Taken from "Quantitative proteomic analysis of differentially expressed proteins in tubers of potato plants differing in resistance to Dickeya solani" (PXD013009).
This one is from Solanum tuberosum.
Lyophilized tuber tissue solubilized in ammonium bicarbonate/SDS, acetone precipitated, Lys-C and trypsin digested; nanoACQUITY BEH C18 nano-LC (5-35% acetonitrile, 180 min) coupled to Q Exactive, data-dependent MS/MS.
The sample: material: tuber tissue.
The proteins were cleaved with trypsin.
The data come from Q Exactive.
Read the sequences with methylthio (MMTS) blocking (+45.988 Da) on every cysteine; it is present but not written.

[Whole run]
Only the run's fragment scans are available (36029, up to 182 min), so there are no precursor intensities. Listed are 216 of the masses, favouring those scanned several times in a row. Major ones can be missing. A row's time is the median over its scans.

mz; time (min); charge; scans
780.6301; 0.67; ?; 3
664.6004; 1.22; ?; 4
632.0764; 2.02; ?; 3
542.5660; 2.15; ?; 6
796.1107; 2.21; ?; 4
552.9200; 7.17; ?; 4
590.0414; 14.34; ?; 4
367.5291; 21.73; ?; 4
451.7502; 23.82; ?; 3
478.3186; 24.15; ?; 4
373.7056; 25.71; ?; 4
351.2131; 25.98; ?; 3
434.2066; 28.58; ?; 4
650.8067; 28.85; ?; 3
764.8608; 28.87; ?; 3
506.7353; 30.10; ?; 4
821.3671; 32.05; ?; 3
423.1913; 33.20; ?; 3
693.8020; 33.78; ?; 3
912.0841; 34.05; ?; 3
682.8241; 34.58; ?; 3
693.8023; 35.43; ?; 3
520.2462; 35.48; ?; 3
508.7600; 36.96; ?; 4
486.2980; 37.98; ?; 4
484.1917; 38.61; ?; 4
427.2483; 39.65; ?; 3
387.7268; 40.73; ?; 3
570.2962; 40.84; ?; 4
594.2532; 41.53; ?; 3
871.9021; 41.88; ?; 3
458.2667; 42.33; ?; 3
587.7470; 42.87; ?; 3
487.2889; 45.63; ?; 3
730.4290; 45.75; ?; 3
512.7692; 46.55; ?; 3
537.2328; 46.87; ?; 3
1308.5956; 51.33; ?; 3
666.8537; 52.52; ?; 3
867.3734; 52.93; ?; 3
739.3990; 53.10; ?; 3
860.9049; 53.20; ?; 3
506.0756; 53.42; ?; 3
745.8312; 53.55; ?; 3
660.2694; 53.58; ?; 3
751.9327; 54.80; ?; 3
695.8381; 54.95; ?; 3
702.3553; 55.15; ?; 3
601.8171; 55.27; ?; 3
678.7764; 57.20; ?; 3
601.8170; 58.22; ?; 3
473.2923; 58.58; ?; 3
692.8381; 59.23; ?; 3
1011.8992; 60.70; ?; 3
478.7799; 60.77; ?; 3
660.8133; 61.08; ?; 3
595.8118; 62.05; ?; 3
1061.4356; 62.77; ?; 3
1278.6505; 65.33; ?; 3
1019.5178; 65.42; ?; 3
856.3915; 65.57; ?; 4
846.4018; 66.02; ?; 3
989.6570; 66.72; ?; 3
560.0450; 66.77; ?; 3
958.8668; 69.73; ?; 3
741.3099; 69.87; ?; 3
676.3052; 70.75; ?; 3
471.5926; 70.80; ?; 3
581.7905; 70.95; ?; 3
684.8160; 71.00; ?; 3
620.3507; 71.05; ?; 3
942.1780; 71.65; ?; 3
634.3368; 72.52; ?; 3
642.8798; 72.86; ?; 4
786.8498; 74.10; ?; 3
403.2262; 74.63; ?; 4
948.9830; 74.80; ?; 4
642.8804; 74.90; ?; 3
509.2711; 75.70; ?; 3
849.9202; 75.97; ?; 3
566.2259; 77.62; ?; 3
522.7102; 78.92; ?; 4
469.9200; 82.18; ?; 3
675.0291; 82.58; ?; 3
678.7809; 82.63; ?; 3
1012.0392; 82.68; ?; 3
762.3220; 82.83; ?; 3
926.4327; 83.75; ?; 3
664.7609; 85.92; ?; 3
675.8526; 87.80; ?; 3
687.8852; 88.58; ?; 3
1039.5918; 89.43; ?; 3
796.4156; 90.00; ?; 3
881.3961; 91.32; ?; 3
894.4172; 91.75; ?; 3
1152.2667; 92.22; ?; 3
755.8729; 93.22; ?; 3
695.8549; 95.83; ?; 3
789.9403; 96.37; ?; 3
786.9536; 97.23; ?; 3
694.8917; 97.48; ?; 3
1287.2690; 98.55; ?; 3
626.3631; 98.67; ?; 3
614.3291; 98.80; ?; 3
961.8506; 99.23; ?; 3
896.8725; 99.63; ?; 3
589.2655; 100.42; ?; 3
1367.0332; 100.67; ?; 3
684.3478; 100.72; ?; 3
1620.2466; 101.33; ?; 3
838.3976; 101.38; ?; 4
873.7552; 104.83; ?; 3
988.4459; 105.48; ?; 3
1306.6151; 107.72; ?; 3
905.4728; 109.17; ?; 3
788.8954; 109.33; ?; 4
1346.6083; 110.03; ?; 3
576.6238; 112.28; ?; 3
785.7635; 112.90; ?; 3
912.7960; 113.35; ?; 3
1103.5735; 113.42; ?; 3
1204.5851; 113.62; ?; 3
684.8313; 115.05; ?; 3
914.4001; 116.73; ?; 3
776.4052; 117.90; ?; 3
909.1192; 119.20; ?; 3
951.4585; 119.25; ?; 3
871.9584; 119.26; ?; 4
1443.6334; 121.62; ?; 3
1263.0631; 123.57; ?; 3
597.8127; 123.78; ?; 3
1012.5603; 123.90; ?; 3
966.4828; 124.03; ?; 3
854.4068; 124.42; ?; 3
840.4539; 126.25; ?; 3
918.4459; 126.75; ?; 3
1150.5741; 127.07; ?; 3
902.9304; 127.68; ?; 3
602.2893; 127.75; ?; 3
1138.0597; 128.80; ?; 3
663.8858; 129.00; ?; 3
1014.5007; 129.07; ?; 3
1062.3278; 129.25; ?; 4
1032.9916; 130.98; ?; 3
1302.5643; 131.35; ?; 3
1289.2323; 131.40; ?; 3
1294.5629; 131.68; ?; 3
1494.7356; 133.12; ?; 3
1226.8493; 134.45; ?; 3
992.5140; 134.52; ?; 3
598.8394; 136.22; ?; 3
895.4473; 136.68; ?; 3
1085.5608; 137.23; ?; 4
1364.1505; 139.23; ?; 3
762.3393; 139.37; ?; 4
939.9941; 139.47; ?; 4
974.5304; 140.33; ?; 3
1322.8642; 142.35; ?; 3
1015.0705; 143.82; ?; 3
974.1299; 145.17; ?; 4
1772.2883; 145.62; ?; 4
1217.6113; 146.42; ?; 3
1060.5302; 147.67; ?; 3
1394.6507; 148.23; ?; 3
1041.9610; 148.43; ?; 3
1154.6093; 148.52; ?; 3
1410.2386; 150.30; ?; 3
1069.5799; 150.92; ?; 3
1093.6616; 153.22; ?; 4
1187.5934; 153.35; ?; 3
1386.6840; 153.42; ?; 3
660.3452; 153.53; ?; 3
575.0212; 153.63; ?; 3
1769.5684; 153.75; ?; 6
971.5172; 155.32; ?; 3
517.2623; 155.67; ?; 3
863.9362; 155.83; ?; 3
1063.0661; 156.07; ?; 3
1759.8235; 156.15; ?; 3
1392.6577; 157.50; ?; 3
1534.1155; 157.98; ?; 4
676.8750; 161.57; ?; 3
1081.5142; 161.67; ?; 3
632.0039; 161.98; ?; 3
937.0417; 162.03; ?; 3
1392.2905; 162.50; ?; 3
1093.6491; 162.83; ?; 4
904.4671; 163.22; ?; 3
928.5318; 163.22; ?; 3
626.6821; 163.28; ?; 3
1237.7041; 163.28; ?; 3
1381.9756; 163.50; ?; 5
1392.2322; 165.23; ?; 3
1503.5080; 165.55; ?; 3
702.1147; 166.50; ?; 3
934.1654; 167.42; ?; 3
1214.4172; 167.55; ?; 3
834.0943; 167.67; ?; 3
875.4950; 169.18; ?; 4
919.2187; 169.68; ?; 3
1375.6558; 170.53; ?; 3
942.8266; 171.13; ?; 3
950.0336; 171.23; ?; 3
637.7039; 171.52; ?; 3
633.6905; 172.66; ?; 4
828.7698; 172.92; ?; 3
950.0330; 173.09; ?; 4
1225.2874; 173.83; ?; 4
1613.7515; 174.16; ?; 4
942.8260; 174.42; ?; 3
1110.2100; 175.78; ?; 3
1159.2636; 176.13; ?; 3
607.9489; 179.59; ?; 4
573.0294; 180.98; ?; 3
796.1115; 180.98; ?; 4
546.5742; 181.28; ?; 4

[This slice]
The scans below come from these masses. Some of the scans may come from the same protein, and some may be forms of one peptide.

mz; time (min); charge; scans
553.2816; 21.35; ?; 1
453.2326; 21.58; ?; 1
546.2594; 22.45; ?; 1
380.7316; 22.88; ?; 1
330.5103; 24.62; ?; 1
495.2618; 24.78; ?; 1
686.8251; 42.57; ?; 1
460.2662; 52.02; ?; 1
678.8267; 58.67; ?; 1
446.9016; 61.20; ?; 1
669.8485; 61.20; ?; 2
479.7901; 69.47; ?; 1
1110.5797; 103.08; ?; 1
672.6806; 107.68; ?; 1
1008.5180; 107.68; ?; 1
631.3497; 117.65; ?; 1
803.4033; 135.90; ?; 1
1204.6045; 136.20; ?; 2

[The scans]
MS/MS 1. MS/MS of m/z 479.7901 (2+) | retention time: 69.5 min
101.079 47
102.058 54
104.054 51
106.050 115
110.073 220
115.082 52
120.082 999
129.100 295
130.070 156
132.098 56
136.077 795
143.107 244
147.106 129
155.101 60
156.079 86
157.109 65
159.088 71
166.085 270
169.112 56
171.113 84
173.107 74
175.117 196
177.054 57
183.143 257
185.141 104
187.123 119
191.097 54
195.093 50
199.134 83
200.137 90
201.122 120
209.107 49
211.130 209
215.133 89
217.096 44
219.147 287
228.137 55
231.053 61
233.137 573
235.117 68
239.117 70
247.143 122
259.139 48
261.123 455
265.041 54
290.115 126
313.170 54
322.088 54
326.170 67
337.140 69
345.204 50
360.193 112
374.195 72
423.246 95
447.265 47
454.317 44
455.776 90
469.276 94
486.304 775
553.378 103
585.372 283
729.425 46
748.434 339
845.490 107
Candidate: LPYVPLTR - high
Source protein: 4-hydroxy-tetrahydrodipicolinate synthase (KY290_006039, A0ABQ7WI81)
Identified fragments: immonium Y at 136.077, y1-H2O at 157.109, y1 at 175.117, y2-NH3 at 259.139, int. PYV at 360.193, y7(2+) at 423.246, y4-NH3 at 469.276, y4 at 486.304, y5 at 585.372, y6 at 748.434, y7 at 845.490

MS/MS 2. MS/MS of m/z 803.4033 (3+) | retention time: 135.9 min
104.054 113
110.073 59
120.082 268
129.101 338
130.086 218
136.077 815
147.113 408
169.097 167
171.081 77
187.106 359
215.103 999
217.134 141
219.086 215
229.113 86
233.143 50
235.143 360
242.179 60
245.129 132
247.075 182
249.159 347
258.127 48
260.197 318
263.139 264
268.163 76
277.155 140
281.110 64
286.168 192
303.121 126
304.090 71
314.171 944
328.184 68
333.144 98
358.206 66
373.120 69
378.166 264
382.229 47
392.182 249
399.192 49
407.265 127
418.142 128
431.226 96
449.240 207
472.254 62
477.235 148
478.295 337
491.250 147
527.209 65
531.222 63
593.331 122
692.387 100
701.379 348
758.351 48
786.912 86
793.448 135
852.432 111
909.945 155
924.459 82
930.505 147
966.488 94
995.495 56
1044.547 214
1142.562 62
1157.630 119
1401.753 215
Candidate: VDVYIDMGNPFLNHTVDAFLK - high
Source protein: Pom14 protein (M1AKX9)
Identified fragments: immonium M at 104.054, immonium H at 110.073, immonium F at 120.082, y1-H2O at 129.101, y1-NH3 at 130.086, immonium Y at 136.077, y1 at 147.113, a2 at 187.106, b2 at 215.103, int. PF-CO at 217.134, int. VY-CO at 235.143, int. PF at 245.129, int. DM at 247.075, int. YI-CO at 249.159, y2 at 260.197, int. VY at 263.139, int. YI at 277.155, b3 at 314.171, int. DVY at 378.166, int. YID at 392.182, y3 at 407.265, int. DMGN at 418.142, a4 at 449.240, int. NPFL at 472.254, b4 at 477.235, int. DVYI at 491.250, y5 at 593.331, y12(2+) at 701.379, y14(2+) at 786.912, y7 at 793.448, y15(2+) at 852.432, y16(2+) at 909.945, y8 at 930.505, y17(2+) at 966.488, y9 at 1044.547, y10 at 1157.630, y12 at 1401.753

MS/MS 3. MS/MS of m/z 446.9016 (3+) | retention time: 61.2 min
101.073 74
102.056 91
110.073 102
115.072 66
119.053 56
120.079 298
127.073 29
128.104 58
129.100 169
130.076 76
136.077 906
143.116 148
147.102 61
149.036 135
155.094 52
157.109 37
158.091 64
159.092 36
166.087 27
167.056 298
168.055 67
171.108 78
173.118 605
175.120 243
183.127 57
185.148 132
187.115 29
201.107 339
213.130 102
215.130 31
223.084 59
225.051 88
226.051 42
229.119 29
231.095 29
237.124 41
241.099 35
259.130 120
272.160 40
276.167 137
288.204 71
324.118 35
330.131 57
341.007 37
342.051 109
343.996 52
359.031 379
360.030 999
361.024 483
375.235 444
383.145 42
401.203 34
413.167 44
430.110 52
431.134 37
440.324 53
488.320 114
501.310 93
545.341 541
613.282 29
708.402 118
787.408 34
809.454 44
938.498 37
Candidate: TVAEETYGIVTR - high
Source protein: Pom14 protein (M1AKX9)
Identified fragments: immonium E at 102.056, y2-NH3(2+) at 130.076, immonium Y at 136.077, y1-H2O at 157.109, y1-NH3 at 158.091, y1 at 175.120, b3 at 272.160, y2 at 276.167, int. AEE at 330.131, y3 at 375.235, b4 at 401.203, y4 at 488.320, y5 at 545.341, b6-H2O at 613.282, y6 at 708.402, y7 at 809.454, y8 at 938.498

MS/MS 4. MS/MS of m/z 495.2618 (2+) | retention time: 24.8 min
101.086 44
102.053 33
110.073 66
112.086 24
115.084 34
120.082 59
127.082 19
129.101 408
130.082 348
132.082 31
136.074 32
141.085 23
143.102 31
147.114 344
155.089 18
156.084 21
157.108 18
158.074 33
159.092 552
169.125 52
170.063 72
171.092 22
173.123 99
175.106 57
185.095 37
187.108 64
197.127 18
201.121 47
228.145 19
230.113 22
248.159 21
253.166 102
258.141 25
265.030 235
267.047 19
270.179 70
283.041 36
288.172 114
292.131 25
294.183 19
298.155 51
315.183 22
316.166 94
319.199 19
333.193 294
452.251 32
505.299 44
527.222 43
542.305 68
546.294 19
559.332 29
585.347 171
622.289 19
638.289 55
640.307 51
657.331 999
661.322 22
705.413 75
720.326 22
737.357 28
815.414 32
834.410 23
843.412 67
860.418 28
Candidate: IRGTNDWK - fairly high
Source protein: Pom14 protein (M1AKX9)
Identified fragments: immonium R-NH3 at 112.086, y1-H2O at 129.101, y1 at 147.114, immonium W at 159.092, b2-NH3 at 253.166, y2-H2O at 315.183, y2-NH3 at 316.166, y2 at 333.193, b5 at 542.305, b6-NH3 at 640.307, b6 at 657.331, y6 at 720.326, a7 at 815.414, b7 at 843.412

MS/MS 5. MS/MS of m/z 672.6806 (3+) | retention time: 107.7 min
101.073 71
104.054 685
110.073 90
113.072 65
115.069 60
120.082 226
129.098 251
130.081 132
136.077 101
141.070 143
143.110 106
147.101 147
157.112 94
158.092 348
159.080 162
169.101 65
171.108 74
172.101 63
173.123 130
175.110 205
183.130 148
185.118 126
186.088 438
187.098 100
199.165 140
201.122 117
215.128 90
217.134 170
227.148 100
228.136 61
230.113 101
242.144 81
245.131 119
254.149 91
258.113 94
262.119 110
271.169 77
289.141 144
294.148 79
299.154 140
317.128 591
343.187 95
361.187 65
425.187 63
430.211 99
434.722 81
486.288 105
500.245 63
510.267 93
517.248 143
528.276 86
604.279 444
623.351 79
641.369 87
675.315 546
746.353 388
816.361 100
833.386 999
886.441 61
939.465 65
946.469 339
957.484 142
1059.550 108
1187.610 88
Candidate: NAMIGGALTGALISAASNNNR - high
Source protein: Pom14 protein (M1AKX9)
Identified fragments: immonium M at 104.054, a2 at 158.092, b2 at 186.088, int. IS at 201.122, int. IGG at 228.136, int. TGA at 230.113, int. MI at 245.131, b3 at 317.128, b4 at 430.211, y4 at 517.248, y5 at 604.279, y6 at 675.315, y7 at 746.353, y8-NH3 at 816.361, y8 at 833.386, b10 at 886.441, b11-H2O at 939.465, y9 at 946.469, b11 at 957.484, y10 at 1059.550, y12 at 1187.610

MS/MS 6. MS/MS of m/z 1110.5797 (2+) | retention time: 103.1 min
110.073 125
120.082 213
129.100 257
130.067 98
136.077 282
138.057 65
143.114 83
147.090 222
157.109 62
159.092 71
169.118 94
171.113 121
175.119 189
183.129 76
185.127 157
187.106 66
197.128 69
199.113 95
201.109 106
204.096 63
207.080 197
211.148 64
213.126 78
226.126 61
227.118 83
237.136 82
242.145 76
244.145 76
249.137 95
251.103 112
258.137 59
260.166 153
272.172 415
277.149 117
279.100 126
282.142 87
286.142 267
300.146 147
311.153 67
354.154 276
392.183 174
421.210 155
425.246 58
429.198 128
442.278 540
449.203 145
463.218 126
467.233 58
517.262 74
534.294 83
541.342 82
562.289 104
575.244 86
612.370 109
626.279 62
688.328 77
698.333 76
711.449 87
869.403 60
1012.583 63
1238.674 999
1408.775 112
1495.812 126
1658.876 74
Candidate: AVDYLYSGIPETAEVAVPVAR - high
Source protein: Ubiquitin receptor RAD23 (KY290_018986, A0ABQ7VGI1)
Identified fragments: immonium Y at 136.077, y1-H2O at 157.109, b2 at 171.113, y1 at 175.119, b3 at 286.142, int. DYL at 392.183, a4 at 421.210, y4-NH3 at 425.246, y4 at 442.278, b4 at 449.203, a5 at 534.294, y5 at 541.342, b5 at 562.289, y7 at 711.449, b8 at 869.403, y10 at 1012.583, y12 at 1238.674, y14 at 1408.775, y15 at 1495.812, y16 at 1658.876

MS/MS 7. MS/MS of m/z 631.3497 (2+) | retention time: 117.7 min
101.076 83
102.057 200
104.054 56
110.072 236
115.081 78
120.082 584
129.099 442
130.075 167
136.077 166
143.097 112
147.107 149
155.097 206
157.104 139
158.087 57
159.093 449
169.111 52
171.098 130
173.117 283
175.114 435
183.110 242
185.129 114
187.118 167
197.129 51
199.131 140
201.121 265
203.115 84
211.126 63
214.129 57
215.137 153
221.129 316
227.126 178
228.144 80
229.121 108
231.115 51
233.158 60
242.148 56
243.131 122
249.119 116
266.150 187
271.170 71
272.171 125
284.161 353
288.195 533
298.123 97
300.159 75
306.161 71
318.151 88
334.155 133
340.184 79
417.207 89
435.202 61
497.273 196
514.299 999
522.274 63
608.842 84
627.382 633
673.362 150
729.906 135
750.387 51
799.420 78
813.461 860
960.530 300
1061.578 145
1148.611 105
Candidate: LSTFWLPELR - high
Source protein: Mitochondrial Rho GTPase (KY290_004490, A0ABQ7WY55)
Identified fragments: immonium E at 102.057, immonium F at 120.082, immonium W at 159.093, b2-H2O at 183.110, b2 at 201.121, b3-H2O at 284.161, int. FW-CO at 306.161, int. FW at 334.155, int. LPE at 340.184, int. TFW at 435.202, y4-NH3 at 497.273, y4 at 514.299, y5 at 627.382, y6 at 813.461, y7 at 960.530, y8 at 1061.578, y9 at 1148.611

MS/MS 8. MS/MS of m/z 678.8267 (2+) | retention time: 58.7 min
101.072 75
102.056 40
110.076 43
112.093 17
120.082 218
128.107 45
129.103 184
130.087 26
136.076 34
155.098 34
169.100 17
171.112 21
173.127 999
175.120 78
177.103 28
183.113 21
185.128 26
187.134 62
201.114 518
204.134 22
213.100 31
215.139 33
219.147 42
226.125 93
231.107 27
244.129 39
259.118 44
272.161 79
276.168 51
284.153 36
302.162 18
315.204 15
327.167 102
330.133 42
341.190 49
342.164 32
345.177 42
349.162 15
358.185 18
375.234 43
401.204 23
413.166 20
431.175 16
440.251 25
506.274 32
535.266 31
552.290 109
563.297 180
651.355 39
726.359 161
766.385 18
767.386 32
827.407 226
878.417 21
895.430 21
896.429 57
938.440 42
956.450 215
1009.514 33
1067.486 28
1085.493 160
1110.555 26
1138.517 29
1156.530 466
Candidate: TVAEETYGMVTR - high
Source protein: a variant or close relative of Pom14 protein (M1AKX9)
Identified fragments: immonium E at 102.056, immonium Y at 136.076, int. VA at 171.112, a2 at 173.127, y1 at 175.120, b2-H2O at 183.113, b3 at 272.161, y2 at 276.168, y3 at 375.234, b4 at 401.204, int. AEET at 431.175, y4 at 506.274, y5 at 563.297, y6 at 726.359, y7 at 827.407, y8-H2O at 938.440, y8 at 956.450, y9-H2O at 1067.486, y9 at 1085.493, y10-H2O at 1138.517, y10 at 1156.530

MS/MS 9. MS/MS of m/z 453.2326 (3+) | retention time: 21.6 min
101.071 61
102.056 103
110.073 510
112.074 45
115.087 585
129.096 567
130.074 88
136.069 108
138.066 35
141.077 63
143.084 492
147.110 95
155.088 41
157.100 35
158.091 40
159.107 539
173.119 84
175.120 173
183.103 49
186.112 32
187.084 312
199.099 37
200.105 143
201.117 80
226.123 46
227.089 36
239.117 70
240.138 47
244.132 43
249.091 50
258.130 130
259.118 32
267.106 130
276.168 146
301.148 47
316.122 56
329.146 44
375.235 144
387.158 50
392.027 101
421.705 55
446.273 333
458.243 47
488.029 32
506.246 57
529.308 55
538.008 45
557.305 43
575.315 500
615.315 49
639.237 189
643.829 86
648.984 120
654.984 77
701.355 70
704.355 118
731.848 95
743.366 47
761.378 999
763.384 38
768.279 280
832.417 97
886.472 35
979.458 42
Candidate: AGGGSAAGKGDAPSVR - fairly high
Source protein: Mitochondrial Rho GTPase (KY290_004490, A0ABQ7WY55)
Identified fragments: a2 at 101.071, a3 at 158.091, y1 at 175.120, y5 at 529.308, y14(2+) at 615.315, y15(2+) at 643.829, y7 at 701.355, y9 at 886.472, b13-H2O at 979.458

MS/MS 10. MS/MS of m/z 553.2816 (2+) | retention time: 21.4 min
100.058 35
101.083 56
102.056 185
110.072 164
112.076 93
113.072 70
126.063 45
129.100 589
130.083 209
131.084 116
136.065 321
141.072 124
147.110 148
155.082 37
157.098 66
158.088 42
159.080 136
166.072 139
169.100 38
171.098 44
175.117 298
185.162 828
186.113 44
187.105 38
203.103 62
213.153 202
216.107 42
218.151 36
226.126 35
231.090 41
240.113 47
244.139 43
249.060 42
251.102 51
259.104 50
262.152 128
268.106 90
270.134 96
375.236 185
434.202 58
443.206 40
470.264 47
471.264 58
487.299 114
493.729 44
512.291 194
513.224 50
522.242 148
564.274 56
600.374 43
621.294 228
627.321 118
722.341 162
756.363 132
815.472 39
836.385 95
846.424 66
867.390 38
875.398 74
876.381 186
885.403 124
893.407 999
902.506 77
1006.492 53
Candidate: VIGNTGSNSTR - high
Source protein: 4-hydroxy-tetrahydrodipicolinate synthase (KY290_006039, A0ABQ7WI81)
Identified fragments: y1 at 175.117, a2 at 185.162, int. GSN at 259.104, y5 at 564.274, y6 at 621.294, y7 at 722.341, y8 at 836.385, y9-H2O at 875.398, y9-NH3 at 876.381, y9 at 893.407, y10 at 1006.492

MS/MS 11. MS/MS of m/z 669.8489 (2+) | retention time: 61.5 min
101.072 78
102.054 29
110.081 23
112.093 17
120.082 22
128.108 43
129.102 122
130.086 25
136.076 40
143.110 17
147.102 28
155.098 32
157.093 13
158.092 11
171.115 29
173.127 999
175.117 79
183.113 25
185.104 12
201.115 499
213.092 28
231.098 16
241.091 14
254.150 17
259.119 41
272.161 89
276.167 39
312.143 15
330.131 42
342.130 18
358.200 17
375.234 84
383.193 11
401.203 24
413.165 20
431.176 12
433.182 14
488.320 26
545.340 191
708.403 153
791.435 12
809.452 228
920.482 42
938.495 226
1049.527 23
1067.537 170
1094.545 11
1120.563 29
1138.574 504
Same neutral mass as scan 3, in a different charge state and at about the same time. Recurring here: scan 3's y1, y2, y3, y4, y5, y6, y7 and y8.
Candidate: TVAEETYGIVTR - high
Source protein: Pom14 protein (M1AKX9)
Identified fragments: immonium E at 102.054, immonium Y at 136.076, y1-NH3 at 158.092, a2 at 173.127, y1 at 175.117, b2-H2O at 183.113, int. ET at 231.098, b3-H2O at 254.150, b3 at 272.161, y2 at 276.167, int. AEE at 330.131, y3 at 375.234, b4-H2O at 383.193, b4 at 401.203, int. AEET at 431.176, y4 at 488.320, y5 at 545.340, y6 at 708.403, y7-H2O at 791.435, y7 at 809.452, y8-H2O at 920.482, y8 at 938.495, y9-H2O at 1049.527, y9 at 1067.537, y10-H2O at 1120.563, y10 at 1138.574

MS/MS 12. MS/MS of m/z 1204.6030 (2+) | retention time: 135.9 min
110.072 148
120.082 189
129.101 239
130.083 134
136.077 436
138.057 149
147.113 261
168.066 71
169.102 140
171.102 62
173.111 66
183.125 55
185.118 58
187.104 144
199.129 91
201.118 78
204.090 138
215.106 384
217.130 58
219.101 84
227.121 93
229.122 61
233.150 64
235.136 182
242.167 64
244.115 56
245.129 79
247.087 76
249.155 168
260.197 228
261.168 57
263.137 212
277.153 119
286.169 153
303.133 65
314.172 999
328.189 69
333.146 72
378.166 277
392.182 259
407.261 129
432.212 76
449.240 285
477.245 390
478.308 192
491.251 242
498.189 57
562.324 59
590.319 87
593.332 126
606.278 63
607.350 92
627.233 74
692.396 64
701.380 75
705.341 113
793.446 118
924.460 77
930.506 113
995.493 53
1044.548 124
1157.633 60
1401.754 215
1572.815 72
Same neutral mass as scan 2, in a different charge state and at about the same time. The peaks in common include scan 2's y3, y5, y7, y8, y9, y10, y12 and y12(2+).
Candidate: VDVYIDMGNPFLNHTVDAFLK - high
Source protein: Pom14 protein (M1AKX9)
Identified fragments: immonium H at 110.072, immonium F at 120.082, y1-H2O at 129.101, immonium Y at 136.077, y1 at 147.113, b2 at 215.106, int. PF at 245.129, y2 at 260.197, int. YI at 277.153, b3 at 314.172, int. DVY at 378.166, int. YID at 392.182, y3 at 407.261, int. DVYI at 491.251, a5 at 562.324, b5 at 590.319, y5 at 593.332, y6 at 692.396, y12(2+) at 701.380, b6 at 705.341, y7 at 793.446, y8 at 930.506, y9 at 1044.548, y10 at 1157.633, y12 at 1401.754, y14 at 1572.815

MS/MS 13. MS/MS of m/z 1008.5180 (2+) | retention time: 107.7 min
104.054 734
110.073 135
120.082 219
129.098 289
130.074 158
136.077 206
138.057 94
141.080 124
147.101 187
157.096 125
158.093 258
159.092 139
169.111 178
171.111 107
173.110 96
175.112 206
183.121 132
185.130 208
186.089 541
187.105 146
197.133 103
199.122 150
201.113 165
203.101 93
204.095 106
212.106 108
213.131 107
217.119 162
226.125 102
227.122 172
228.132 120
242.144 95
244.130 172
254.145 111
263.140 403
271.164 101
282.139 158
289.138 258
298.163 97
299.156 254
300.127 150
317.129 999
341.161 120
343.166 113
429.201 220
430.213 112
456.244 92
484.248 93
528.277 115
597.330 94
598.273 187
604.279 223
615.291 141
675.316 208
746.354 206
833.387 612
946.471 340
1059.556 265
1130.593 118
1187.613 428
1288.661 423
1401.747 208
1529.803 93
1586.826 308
The same neutral mass as scan 5, in a different charge state and at about the same time. Shared peaks include that scan's b4, y5, y6, y7, y8, y9, y10 and y12.
Candidate: NAMIGGALTGALISAASNNNR - high
Source protein: Pom14 protein (M1AKX9)
Identified fragments: immonium M at 104.054, a2 at 158.093, int. AL at 185.130, b2 at 186.089, int. IGG at 228.132, b3 at 317.129, b4 at 430.213, y5 at 604.279, b7 at 615.291, y6 at 675.316, y7 at 746.354, y8 at 833.387, y9 at 946.471, y10 at 1059.556, y11 at 1130.593, y12 at 1187.613, y13 at 1288.661, y14 at 1401.747, y16 at 1529.803, y17 at 1586.826

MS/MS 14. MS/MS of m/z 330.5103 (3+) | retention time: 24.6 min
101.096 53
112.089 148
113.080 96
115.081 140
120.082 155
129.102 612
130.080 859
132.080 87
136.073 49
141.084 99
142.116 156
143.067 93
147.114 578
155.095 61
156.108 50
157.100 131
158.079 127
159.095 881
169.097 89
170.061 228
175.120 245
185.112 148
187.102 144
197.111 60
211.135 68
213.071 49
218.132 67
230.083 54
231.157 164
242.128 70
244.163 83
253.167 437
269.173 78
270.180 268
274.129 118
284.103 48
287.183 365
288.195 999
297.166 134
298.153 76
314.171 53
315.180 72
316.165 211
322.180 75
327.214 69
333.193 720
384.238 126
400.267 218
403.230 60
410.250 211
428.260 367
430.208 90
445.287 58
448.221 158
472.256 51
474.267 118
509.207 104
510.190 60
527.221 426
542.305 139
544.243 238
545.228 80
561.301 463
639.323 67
Same neutral mass as scan 4, at another charge and at about the same time. The peaks in common include scan 4's b5, y1 and y2.
Candidate: IRGTNDWK - high
Source protein: Pom14 protein (M1AKX9)
Identified fragments: y1-H2O at 129.102, y1 at 147.114, b2-NH3 at 253.167, y2-H2O at 315.180, y2-NH3 at 316.165, b3 at 327.214, y2 at 333.193, a4 at 400.267, b4-H2O at 410.250, b4 at 428.260, y3-H2O at 430.208, y3 at 448.221, b5 at 542.305, y4-H2O at 544.243, y4-NH3 at 545.228, b6-H2O at 639.323

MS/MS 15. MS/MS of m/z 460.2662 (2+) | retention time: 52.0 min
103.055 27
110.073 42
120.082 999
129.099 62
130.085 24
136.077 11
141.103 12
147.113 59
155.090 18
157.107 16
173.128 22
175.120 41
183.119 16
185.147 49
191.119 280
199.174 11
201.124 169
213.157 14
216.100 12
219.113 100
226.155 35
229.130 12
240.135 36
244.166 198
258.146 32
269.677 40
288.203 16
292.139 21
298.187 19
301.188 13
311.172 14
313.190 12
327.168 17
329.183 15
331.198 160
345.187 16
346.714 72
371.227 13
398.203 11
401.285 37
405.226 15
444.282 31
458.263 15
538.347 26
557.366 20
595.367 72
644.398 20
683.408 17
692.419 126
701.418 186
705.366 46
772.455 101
Candidate: FAGSLISPK - high
Source protein: Pom14 protein (M1AKX9)
Identified fragments: immonium F at 120.082, y1-NH3 at 130.085, y1 at 147.113, int. SL-CO at 173.128, a2 at 191.119, int. SL at 201.124, int. AGS at 216.100, b2 at 219.113, y2-H2O at 226.155, int. GSL-H2O at 240.135, y2 at 244.166, int. GSL at 258.146, y3-H2O at 313.190, int. AGSL at 329.183, y3 at 331.198, int. GSLI at 371.227, y4 at 444.282, y5 at 557.366, y6 at 644.398, y7-H2O at 683.408, y7 at 701.418, y8 at 772.455

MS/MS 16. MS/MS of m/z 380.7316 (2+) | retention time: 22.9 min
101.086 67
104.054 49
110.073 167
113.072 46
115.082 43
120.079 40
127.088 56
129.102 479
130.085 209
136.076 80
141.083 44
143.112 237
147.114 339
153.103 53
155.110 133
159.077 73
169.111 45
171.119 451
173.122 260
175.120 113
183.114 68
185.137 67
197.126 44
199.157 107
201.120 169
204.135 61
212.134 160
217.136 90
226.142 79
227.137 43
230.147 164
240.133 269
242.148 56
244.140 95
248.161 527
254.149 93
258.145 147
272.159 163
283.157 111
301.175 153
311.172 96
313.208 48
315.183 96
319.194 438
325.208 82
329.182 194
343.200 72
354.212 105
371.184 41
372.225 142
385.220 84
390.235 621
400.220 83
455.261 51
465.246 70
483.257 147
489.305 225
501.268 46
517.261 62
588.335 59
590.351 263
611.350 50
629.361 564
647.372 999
Candidate: IGTVAATK - high
Source protein: Pom14 protein (M1AKX9)
Identified fragments: y1-H2O at 129.102, y1-NH3 at 130.085, y1 at 147.114, b2-H2O at 153.103, int. GT at 159.077, y2-H2O at 230.147, int. GTV-H2O at 240.133, int. VAA at 242.148, y2 at 248.161, b3-H2O at 254.149, int. GTV at 258.145, b3 at 272.159, y7-H2O(2+) at 315.183, y3 at 319.194, int. GTVA at 329.182, int. TVAA at 343.200, y4-H2O at 372.225, y4 at 390.235, y5 at 489.305, y6 at 590.351, y7-H2O at 629.361, y7 at 647.372

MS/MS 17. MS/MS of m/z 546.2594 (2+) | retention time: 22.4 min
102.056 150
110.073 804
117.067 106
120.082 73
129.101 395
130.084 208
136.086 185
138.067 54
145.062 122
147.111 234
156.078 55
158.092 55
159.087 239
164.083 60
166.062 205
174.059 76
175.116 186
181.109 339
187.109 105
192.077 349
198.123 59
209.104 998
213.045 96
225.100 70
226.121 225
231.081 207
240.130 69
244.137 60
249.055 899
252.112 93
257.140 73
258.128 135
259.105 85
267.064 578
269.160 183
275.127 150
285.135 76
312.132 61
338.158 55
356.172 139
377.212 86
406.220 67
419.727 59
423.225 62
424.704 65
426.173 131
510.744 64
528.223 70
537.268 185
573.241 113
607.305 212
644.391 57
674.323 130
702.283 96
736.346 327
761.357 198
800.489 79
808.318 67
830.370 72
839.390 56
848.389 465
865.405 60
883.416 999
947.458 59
Candidate: GSVSSHNFEK - high
Source protein: Pom14 protein (M1AKX9)
Identified fragments: immonium E at 102.056, immonium H at 110.073, a2 at 117.067, immonium F at 120.082, y1-H2O at 129.101, y1-NH3 at 130.084, b2 at 145.062, y1 at 147.111, b3-H2O at 226.121, int. SSH at 312.132, y3 at 423.225, y7(2+) at 424.704, int. SSHN at 426.173, int. HNFE at 528.223, y4 at 537.268, y5 at 674.323, y6 at 761.357, y7-H2O at 830.370, y7 at 848.389, y8 at 947.458
Further peaks fit a co-eluting peptide: AHFETETTR [z=2] - b2 at 209.104, b3 at 356.172, y3 at 377.212, y5 at 607.305, y6 at 736.346, y7 at 883.416

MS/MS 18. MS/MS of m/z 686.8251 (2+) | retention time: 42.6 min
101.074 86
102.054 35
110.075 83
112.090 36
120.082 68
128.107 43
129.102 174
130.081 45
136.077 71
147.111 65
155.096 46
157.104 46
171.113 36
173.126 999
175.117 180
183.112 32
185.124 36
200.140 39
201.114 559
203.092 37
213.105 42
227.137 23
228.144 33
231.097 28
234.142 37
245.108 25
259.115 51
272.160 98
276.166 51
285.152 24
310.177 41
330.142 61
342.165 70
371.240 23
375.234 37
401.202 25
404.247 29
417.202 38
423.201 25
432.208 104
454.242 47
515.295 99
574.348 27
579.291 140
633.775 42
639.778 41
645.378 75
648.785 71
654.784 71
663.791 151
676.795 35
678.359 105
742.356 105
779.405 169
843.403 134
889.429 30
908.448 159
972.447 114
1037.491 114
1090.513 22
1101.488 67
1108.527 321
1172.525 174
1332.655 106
Relative to scan 8, this peptide measures about 16.00 Da heavier. The peaks in common include that scan's b3, b4, y1, y2 and y3. Moved by the same mass: that scan's y5 to 579.291, y6 to 742.356, y7 to 843.403, y8 to 972.447, y9 to 1101.488.
Candidate: TVAEETYGM[Oxidation]VTR - high
Source protein: a variant or close relative of Pom14 protein (M1AKX9)
Identified fragments: immonium E at 102.054, immonium Y at 136.077, a2 at 173.126, y1 at 175.117, b2-H2O at 183.112, b3 at 272.160, y2 at 276.166, y3 at 375.234, b4 at 401.202, y5-CH4SO at 515.295, y5 at 579.291, y6-CH4SO at 678.359, y6 at 742.356, y7-CH4SO at 779.405, y7 at 843.403, y8-CH4SO at 908.448, y8 at 972.447, y9-CH4SO at 1037.491, y9 at 1101.488, y10-CH4SO at 1108.527, y10 at 1172.525

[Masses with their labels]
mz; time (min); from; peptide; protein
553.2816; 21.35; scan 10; VIGNTGSNSTR; 4-hydroxy-tetrahydrodipicolinate synthase (A0ABQ7WI81)
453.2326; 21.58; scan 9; AGGGSAAGKGDAPSVR; Mitochondrial Rho GTPase (A0ABQ7WY55)
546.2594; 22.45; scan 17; GSVSSHNFEK; Pom14 protein (M1AKX9)
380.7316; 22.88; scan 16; IGTVAATK; Pom14 protein (M1AKX9)
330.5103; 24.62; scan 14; IRGTNDWK; Pom14 protein (M1AKX9)
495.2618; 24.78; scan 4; IRGTNDWK; Pom14 protein (M1AKX9)
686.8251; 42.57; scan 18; TVAEETYGM[Oxidation]VTR; a variant or close relative of Pom14 protein (M1AKX9)
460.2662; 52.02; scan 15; FAGSLISPK; Pom14 protein (M1AKX9)
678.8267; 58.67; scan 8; TVAEETYGMVTR; a variant or close relative of Pom14 protein (M1AKX9)
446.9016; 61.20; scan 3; TVAEETYGIVTR; Pom14 protein (M1AKX9)
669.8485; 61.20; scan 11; TVAEETYGIVTR; Pom14 protein (M1AKX9)
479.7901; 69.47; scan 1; LPYVPLTR; 4-hydroxy-tetrahydrodipicolinate synthase (A0ABQ7WI81)
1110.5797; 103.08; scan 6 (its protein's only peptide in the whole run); AVDYLYSGIPETAEVAVPVAR; Ubiquitin receptor RAD23 (A0ABQ7VGI1) (rests on one peptide)
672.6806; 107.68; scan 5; NAMIGGALTGALISAASNNNR; Pom14 protein (M1AKX9)
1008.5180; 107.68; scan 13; NAMIGGALTGALISAASNNNR; Pom14 protein (M1AKX9)
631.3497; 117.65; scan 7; LSTFWLPELR; Mitochondrial Rho GTPase (A0ABQ7WY55)
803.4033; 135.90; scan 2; VDVYIDMGNPFLNHTVDAFLK; Pom14 protein (M1AKX9)
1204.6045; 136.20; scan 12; VDVYIDMGNPFLNHTVDAFLK; Pom14 protein (M1AKX9)

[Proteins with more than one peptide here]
- Scans 1 and 10: 2 peptides of 4-hydroxy-tetrahydrodipicolinate synthase (KY290_006039, A0ABQ7WI81). These scans cover residues 127-137 and 311-318 of its 356 residues.
- Scans 2, 3, 4, 5, 8, 11, 12, 13, 14, 15, 16, 17 and 18: 8 peptides of Pom14 protein (M1AKX9) or of its close relatives.
- Scans 7 and 9: 2 peptides of Mitochondrial Rho GTPase (KY290_004490, A0ABQ7WY55). These scans cover residues 2-17 and 104-113 of its 645 residues.